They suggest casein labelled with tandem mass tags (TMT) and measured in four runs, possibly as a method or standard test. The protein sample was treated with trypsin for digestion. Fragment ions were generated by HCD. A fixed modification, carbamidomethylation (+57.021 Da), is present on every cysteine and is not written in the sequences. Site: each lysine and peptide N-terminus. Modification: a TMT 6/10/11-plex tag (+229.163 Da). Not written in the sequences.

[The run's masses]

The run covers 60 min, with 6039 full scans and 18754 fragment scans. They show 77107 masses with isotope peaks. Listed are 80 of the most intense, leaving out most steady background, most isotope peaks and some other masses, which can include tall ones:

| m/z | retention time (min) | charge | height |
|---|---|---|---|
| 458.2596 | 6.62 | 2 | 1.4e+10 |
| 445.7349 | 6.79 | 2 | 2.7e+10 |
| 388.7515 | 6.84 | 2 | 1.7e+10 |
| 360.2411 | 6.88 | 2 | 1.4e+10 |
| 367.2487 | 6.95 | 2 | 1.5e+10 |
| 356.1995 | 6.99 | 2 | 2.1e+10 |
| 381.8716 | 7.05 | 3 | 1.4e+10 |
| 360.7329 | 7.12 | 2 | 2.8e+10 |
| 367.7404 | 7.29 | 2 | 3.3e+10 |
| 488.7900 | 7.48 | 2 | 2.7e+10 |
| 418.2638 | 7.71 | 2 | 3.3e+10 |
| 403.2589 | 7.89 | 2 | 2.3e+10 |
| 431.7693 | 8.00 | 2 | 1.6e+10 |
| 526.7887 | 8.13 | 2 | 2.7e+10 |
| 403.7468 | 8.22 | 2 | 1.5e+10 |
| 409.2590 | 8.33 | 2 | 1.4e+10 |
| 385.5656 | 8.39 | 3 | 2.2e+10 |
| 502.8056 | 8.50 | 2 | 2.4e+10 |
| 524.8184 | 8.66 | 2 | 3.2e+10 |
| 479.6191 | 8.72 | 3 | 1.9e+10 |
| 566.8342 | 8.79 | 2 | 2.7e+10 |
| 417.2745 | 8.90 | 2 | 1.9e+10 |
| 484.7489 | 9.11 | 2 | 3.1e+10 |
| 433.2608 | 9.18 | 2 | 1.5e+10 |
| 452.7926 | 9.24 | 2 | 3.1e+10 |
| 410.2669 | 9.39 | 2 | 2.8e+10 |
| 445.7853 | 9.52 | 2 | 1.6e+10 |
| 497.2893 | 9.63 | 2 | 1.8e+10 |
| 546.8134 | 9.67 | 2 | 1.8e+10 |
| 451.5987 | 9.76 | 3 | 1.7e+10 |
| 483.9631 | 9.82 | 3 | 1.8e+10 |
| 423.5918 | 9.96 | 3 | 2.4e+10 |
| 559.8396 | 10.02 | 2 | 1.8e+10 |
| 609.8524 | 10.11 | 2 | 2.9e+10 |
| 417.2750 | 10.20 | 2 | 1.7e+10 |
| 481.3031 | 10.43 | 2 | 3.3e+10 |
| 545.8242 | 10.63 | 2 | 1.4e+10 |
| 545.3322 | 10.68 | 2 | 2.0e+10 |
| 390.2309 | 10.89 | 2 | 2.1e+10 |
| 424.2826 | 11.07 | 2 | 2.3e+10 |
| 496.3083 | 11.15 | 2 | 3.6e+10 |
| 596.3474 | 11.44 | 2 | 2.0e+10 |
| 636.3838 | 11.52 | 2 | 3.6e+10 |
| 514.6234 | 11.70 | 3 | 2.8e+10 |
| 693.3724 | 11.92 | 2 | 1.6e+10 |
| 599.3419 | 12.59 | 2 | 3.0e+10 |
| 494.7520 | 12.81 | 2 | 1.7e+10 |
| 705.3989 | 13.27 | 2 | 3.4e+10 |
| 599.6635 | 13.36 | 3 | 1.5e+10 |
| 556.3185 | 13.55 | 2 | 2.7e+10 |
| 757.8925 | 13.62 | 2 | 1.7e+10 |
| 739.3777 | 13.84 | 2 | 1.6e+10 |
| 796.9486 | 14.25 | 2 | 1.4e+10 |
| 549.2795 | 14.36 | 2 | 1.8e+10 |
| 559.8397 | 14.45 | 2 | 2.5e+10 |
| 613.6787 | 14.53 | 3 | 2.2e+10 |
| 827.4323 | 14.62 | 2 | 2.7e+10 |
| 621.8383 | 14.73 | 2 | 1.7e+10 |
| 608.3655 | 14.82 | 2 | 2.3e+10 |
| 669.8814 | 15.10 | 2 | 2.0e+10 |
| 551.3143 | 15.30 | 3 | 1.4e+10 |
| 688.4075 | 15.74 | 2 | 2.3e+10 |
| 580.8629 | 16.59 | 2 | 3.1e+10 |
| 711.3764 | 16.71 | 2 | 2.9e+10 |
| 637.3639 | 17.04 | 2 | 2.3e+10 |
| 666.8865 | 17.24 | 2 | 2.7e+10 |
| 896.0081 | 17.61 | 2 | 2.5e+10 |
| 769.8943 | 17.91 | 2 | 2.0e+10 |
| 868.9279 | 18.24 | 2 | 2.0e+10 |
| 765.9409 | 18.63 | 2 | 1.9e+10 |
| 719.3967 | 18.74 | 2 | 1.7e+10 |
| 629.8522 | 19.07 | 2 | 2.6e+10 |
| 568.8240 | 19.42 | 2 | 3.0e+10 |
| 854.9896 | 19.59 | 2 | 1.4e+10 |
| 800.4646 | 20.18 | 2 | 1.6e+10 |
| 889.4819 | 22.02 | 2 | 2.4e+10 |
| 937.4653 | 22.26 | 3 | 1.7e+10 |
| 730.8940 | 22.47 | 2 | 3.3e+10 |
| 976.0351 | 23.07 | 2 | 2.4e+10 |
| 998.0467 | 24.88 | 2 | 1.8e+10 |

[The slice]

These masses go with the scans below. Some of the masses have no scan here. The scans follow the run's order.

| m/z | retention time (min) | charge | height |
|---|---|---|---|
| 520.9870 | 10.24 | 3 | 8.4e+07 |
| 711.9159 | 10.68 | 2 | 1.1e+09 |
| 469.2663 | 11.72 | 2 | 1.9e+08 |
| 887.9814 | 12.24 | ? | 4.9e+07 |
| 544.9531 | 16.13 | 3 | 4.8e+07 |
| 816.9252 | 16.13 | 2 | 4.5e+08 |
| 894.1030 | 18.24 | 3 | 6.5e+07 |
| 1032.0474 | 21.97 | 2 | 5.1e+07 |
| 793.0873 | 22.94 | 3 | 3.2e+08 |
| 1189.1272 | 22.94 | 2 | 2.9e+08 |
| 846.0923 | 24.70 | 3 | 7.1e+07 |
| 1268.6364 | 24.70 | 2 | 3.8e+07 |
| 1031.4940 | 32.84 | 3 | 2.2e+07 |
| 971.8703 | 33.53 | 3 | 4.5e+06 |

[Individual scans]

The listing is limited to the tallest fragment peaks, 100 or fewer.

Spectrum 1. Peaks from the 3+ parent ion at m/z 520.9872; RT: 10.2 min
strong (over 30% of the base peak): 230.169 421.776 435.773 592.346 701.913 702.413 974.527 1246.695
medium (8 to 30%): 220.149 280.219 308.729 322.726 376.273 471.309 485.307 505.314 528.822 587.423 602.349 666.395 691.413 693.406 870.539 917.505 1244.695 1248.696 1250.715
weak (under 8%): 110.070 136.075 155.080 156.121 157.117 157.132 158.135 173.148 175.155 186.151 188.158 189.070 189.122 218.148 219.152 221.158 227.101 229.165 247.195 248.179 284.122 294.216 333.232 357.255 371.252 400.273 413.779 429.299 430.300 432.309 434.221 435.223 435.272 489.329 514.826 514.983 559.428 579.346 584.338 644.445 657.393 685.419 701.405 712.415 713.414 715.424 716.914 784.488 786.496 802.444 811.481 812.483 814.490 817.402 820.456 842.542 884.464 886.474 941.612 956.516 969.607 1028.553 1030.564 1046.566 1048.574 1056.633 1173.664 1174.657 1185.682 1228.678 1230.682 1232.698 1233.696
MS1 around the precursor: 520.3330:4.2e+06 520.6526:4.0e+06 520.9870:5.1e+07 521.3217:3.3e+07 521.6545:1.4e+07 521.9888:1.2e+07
Fragment matches:
230.17	tag ion
284.12	internal-GPE
294.22	b1^2
322.73	b2^2
371.25	b3^2
376.27	y1
435.77	b4^2
485.31	b5^2
505.31	y2
514.98	parent-H2O^3
528.82	b6^2
559.43	a1
584.34	b7-H2O^2
587.42	b1
592.35	y3
644.45	b2
691.41	y4
802.44	y5-H2O
820.46	y5
842.54	a4
870.54	b4
917.51	y6
941.61	a5
956.52	y7-H2O
969.61	b5
974.53	y7
1056.63	b6
1185.68	b7
Suggested sequence: KGPEVSEK, 99%

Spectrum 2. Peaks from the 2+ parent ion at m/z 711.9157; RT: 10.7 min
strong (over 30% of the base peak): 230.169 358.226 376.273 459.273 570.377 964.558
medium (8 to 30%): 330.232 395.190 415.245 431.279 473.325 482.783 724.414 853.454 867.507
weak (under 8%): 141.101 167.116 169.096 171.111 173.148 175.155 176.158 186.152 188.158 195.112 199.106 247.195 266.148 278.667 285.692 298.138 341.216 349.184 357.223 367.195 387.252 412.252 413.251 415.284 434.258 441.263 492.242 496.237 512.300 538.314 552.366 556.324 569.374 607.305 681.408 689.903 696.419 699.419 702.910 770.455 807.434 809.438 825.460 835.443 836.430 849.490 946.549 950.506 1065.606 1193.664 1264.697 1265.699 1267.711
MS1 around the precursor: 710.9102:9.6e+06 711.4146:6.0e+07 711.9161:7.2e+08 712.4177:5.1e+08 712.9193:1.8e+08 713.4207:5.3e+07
Fragment matches:
141.10	internal-PA-CO
167.12	internal-PP-CO
169.10	internal-PA
171.11	internal-TP-CO
195.11	internal-PP
199.11	internal-TP
230.17	tag ion
266.15	internal-PPA
298.14	internal-PAE
330.23	a1
358.23	b1
367.20	internal-TPPA
376.27	y1
395.19	internal-PPAE
431.28	a2
434.26	y6^2
441.26	b2-H2O
459.27	b2
473.33	y2
482.78	y7^2
492.24	internal-PPAEP
538.31	b3-H2O
552.37	y3-H2O
556.32	b3
570.38	y3
681.41	y4-H2O
696.42	a5
699.42	y4
702.91	parent-H2O^2
724.41	b5
770.46	y5
825.46	a6
835.44	b6-H2O
836.43	b6-NH3
849.49	y6-H2O
853.45	b6
867.51	y6
946.55	y7-H2O
950.51	b7
964.56	y7
1065.61	y8
Suggested sequence: QTPPAEPPK, 99%

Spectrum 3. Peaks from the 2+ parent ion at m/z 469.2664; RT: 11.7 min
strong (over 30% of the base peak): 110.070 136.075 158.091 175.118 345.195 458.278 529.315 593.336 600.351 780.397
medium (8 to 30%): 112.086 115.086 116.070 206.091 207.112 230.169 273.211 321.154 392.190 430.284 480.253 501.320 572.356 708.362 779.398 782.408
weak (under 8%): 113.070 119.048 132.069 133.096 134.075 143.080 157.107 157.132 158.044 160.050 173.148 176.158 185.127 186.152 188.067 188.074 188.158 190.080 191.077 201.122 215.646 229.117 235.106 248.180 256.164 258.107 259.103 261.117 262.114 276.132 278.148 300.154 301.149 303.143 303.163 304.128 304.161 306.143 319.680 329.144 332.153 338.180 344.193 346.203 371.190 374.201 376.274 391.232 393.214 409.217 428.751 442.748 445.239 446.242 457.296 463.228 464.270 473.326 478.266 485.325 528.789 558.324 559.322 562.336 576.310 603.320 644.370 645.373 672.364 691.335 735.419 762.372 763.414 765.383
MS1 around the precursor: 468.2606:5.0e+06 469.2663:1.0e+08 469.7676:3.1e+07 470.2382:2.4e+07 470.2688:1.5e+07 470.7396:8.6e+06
Fragment matches: none made
Suggested sequence: no peptide assigned

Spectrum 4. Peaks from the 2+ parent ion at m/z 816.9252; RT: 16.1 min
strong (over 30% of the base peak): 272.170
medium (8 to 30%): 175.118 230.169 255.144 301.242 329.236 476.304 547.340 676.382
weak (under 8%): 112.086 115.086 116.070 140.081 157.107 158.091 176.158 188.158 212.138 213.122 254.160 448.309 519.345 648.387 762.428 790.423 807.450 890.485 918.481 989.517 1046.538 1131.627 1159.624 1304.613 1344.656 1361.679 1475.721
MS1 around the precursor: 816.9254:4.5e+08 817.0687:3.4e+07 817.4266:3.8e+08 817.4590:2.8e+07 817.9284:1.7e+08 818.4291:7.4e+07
Fragment matches:
112.09	immonium R-NH3
157.11	y1-H2O
158.09	y1-NH3
175.12	y1
230.17	tag ion
254.16	y2-H2O
255.14	y2-NH3
272.17	y2
301.24	a1
329.24	b1
448.31	a2
476.30	b2
519.35	a3
547.34	b3
648.39	a4
676.38	b4
762.43	a5
790.42	b5
890.49	a6
918.48	b6
989.52	b7
1046.54	b8
1131.63	a9
1159.62	b9
1304.61	y12
1344.66	b11-NH3
1361.68	b11
Suggested sequence: VFAENQAGLSDPR, 99%

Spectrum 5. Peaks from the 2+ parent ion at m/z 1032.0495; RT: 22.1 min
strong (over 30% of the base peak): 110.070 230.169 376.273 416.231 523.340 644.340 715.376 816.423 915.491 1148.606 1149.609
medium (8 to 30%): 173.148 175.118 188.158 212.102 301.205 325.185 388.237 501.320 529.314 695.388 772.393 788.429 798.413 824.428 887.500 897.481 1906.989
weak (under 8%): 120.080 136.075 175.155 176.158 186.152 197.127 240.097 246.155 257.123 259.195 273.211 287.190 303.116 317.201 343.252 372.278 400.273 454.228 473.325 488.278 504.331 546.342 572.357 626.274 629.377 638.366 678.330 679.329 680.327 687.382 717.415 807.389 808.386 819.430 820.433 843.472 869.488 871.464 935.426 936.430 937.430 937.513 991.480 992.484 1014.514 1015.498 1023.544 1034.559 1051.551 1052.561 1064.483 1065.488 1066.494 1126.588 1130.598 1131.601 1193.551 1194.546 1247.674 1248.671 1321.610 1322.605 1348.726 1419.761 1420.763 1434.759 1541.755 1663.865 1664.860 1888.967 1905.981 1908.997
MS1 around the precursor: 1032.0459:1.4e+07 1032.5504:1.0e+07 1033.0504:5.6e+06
Fragment matches:
120.08	immonium F
197.13	internal-VP
212.10	internal-PN
230.17	tag ion
259.20	a1
287.19	b1
325.19	internal-PNL
376.27	y1
388.24	a2
416.23	b2
454.23	internal-PNLE
501.32	a3
523.34	y2
529.31	b3
626.27	internal-PNLEGD
638.37	y3
644.34	b4
687.38	a5
695.39	y4
715.38	b5
788.43	a6
798.41	b6-H2O
816.42	b6
824.43	y5
887.50	a7
897.48	b7-H2O
915.49	b7
937.51	y6
1023.54	parent-NH3^2
1051.55	y7
1052.56	y7 13C
1126.59	b9
1130.60	y8-H2O
1131.60	y8-H2O 13C
1148.61	y8
1149.61	y8 13C
1247.67	y9
1348.73	y10
1419.76	y11
1420.76	y11 13C
Suggested sequence: GELDATVPNLEGDFK, 99%

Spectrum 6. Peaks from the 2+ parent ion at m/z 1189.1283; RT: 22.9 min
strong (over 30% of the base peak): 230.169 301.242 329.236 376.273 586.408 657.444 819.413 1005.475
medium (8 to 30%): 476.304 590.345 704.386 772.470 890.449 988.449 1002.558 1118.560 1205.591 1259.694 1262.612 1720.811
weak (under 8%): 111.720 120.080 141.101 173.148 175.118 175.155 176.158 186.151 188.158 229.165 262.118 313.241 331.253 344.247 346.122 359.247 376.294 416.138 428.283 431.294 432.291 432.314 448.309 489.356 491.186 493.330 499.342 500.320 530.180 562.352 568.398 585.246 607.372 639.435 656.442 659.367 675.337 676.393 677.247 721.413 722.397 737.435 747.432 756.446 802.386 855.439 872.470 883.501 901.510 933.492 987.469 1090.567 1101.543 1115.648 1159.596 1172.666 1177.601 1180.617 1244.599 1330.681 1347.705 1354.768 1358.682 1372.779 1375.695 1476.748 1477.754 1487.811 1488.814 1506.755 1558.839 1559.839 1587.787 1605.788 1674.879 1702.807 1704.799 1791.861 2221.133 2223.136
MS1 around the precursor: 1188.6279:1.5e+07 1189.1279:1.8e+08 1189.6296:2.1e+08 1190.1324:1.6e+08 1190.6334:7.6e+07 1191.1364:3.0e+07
Fragment matches:
120.08	immonium F
230.17	tag ion
262.12	internal-FN
301.24	a1
329.24	b1
346.12	internal-TED
359.25	y1-NH3
376.27	y1
416.14	internal-NDAD
448.31	a2
476.30	b2
489.36	y2
491.19	internal-FNND
562.35	a3
568.40	y3-H2O
586.41	y3
590.35	b3
639.44	y4-H2O
657.44	y4
676.39	a4
704.39	b4
772.47	y5
802.39	b5-NH3
819.41	b5
883.50	y6-H2O
890.45	b6
901.51	y6
987.47	b7-H2O
988.45	b7-NH3
1002.56	y7
1005.48	b7
1090.57	a8
1101.54	b8-NH3
1115.65	y8
1118.56	b8
1172.67	y9
1177.60	a9
1180.62	parent-NH3^2
1205.59	b9
1244.60	b10-H2O
1259.69	y10
1262.61	b10
1347.71	a11
1354.77	y11-H2O
1372.78	y11
1375.70	b11
1476.75	b12
1477.75	b12 13C
1487.81	y12
1488.81	y12 13C
1558.84	y13
1559.84	y13 13C
1587.79	b13-H2O
1605.79	b13
1702.81	b14-H2O
1720.81	b14
1791.86	b15
Suggested sequence: VFNNDADLSGITEDAPLK, 99%

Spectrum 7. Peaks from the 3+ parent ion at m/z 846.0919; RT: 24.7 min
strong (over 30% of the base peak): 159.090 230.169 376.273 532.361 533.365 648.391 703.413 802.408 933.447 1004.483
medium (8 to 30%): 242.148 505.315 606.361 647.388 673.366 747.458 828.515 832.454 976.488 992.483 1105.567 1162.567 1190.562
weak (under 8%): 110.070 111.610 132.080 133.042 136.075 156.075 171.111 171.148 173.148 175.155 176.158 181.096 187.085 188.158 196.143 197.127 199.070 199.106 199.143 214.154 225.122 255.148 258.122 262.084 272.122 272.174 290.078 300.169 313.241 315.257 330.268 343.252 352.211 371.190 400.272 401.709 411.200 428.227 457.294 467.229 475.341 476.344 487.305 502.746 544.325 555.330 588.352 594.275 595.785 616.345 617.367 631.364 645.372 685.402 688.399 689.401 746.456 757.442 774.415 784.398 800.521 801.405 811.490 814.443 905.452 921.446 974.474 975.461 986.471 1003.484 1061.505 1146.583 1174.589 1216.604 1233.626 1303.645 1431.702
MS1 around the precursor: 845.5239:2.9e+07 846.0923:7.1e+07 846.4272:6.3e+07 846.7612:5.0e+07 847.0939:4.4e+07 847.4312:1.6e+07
Fragment matches:
133.04	immonium C(cam)
159.09	immonium W
171.11	internal-PT-CO
181.10	internal-PT-H2O
199.11	internal-PT
214.15	internal-LQ-CO
230.17	tag ion
242.15	internal-LQ
258.12	internal-AW
262.08	internal-CE-CO
272.17	internal-WL-CO
290.08	internal-CE
300.17	internal-WL
315.26	a1
343.25	b1
352.21	y4^2
376.27	y1
400.27	b2
428.23	internal-WLQ
457.29	b3
487.31	y2-H2O
505.32	y2
544.33	b4
588.35	y3-H2O
606.36	y3
645.37	a5
673.37	b5
685.40	y4-H2O
703.41	y4
774.42	a6
784.40	b6-H2O
802.41	b6
814.44	y5-H2O
832.45	y5
905.45	a7
933.45	b7
974.47	y6-H2O
975.46	y6-NH3
976.49	a8
986.47	b8-H2O
992.48	y6
1004.48	b8
1105.57	y7
1162.57	a9
1190.56	b9
1216.60	y8-NH3
1233.63	y8
1303.65	b10
1431.70	b11
Suggested sequence: IGGSEEMAWLQICEPTEK, 99%

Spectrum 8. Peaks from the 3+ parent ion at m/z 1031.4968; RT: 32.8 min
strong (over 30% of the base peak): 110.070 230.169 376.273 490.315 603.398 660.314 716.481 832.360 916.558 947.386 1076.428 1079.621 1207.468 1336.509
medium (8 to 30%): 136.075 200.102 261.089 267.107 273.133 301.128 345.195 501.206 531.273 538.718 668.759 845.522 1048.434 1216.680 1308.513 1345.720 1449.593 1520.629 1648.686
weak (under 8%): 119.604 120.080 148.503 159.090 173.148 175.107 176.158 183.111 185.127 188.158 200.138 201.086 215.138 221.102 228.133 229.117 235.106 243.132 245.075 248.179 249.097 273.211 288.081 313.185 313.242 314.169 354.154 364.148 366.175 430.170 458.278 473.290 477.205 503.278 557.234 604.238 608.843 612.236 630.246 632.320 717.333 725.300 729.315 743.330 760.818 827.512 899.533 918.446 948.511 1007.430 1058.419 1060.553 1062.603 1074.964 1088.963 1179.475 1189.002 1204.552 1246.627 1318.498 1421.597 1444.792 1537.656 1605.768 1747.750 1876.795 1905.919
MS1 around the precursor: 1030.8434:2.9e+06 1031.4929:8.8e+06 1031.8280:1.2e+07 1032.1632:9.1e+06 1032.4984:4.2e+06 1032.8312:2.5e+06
Fragment matches:
110.07	immonium H
136.08	immonium Y
159.09	immonium W
185.13	internal-LA
200.10	internal-AQ
200.14	internal-QV-CO
201.09	internal-AE
215.14	internal-EL-CO
228.13	internal-QV
229.12	internal-VE
230.17	tag ion
235.11	internal-YA
243.13	internal-EL
245.08	internal-DE
249.10	internal-EH-H2O
261.09	internal-EM
267.11	internal-EH
273.13	internal-HY-CO
288.08	internal-GDD
301.13	internal-HY
313.19	internal-LAQ
314.17	internal-ELA
345.20	b1
364.15	internal-YAE
366.18	internal-VEH
376.27	y1
430.17	internal-EHY
473.29	y2-NH3
490.32	y2
501.21	internal-EHYA
503.28	a2
531.27	b2
603.40	y3
608.84	y8^2
632.32	a3
660.31	b3
716.48	y4
717.33	b4
827.51	y5-H2O
832.36	b5
845.52	y5
899.53	y6-NH3
916.56	y6
947.39	b6
1007.43	b15^2
1048.43	a7
1058.42	b7-H2O
1062.60	y7-NH3
1076.43	b7
1079.62	y7
1088.96	b16^2
1179.48	a8
1189.00	b18^2
1207.47	b8
1216.68	y8
1308.51	a9
1318.50	b9-H2O
1336.51	b9
1345.72	y9
1421.60	a10
1444.79	y10
1449.59	b10
1520.63	b11
1648.69	b12
1747.75	b13
1876.80	b14
Suggested sequence: DWEGDDEMELAQVEHYAELLNK, 99%

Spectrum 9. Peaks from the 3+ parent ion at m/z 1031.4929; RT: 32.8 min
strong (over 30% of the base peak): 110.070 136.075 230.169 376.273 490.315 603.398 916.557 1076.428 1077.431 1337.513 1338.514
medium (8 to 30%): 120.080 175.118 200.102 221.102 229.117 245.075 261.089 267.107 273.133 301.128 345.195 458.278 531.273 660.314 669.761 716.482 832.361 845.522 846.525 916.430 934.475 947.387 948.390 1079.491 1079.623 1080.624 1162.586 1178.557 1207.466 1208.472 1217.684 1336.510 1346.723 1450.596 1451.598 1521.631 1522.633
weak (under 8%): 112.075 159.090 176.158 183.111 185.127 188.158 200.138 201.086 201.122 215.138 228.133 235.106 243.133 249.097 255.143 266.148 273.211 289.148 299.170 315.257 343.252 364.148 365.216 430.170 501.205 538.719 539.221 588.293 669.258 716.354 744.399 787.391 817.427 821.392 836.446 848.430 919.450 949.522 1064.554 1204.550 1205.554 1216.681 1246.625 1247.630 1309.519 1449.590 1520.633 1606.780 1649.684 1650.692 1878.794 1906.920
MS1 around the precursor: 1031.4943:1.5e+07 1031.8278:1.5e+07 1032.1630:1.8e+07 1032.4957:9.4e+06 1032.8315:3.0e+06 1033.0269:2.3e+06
The same precursor as scan 8 and at about the same time. The peaks in common include that scan's y1, y2, y3, y4, y5, y6, y7 and y8.
Fragment matches:
110.07	immonium H
136.08	immonium Y
159.09	immonium W
230.17	tag ion
299.17	internal-AQV
345.20	b1
364.15	internal-YAE
376.27	y1
430.17	internal-EHY
490.32	y2
501.21	internal-EHYA
531.27	b2
603.40	y3
660.31	b3
716.48	y4
832.36	b5
845.52	y5
916.56	y6
947.39	b6
948.39	b6 13C
1076.43	b7
1077.43	b7 13C
1079.62	y7
1207.47	b8
1216.68	y8
1336.51	b9
1449.59	b10
1520.63	b11
Suggested sequence: DWEGDDEMELAQVEHYAELLNK, 99%

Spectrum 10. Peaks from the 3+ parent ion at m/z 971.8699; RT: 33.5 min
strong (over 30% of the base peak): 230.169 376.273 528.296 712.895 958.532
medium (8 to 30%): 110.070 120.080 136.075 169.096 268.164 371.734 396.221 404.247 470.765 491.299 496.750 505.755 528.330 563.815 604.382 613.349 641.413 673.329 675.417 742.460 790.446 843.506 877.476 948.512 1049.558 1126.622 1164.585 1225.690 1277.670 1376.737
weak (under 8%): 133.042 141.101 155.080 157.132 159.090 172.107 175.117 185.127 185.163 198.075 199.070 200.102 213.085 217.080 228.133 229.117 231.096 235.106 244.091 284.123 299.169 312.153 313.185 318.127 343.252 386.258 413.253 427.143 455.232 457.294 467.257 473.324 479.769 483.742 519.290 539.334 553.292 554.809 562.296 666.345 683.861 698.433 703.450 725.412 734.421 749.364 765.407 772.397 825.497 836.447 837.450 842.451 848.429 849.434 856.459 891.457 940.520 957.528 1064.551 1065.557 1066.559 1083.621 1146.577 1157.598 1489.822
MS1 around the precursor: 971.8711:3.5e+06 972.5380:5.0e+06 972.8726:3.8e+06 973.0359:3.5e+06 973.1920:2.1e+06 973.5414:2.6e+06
Fragment matches:
141.10	internal-PA-CO
157.13	internal-AL-CO
169.10	internal-PA
172.11	internal-QA-CO
185.13	internal-AL
199.07	internal-TD-H2O
200.10	internal-QA
213.09	internal-DP
217.08	internal-TD
228.13	internal-VQ
229.12	internal-LD
230.17	tag ion
268.16	internal-PAV
284.12	internal-DPA
299.17	internal-AVQ
313.19	internal-QAI
318.13	internal-TTD
376.27	y1
386.26	b2
396.22	internal-PAVQ
457.29	b3
467.26	internal-PAVQA
491.30	y2
528.33	b4
604.38	y3
641.41	b5
675.42	y4
742.46	b6
790.45	y5
825.50	b7-H2O
836.45	y14-NH3^2
843.51	b7
877.48	y6
940.52	b8-H2O
948.51	y7
958.53	b8
1049.56	y8
1126.62	b10
1146.58	y9-H2O
1164.59	y9
1225.69	b11
1277.67	y10
1376.74	y11
1489.82	y12
Suggested sequence: GVAALTTDPAVQAIVLDTASDALDK, 99%

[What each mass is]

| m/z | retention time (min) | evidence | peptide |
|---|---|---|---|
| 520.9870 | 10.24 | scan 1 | KGPEVSEK |
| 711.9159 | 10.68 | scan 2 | QTPPAEPPK |
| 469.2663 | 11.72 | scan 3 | not assigned |
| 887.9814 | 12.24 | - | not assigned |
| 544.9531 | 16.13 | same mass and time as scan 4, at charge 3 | VFAENQAGLSDPR |
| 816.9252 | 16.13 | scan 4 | VFAENQAGLSDPR |
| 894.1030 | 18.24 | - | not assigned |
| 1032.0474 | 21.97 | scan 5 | GELDATVPNLEGDFK |
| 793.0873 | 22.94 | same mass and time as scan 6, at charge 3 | VFNNDADLSGITEDAPLK |
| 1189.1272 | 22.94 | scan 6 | VFNNDADLSGITEDAPLK |
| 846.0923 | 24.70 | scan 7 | IGGSEEMAWLQICEPTEK |
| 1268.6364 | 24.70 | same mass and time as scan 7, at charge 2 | IGGSEEMAWLQICEPTEK |
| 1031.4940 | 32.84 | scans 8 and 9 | DWEGDDEMELAQVEHYAELLNK |
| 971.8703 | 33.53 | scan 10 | GVAALTTDPAVQAIVLDTASDALDK |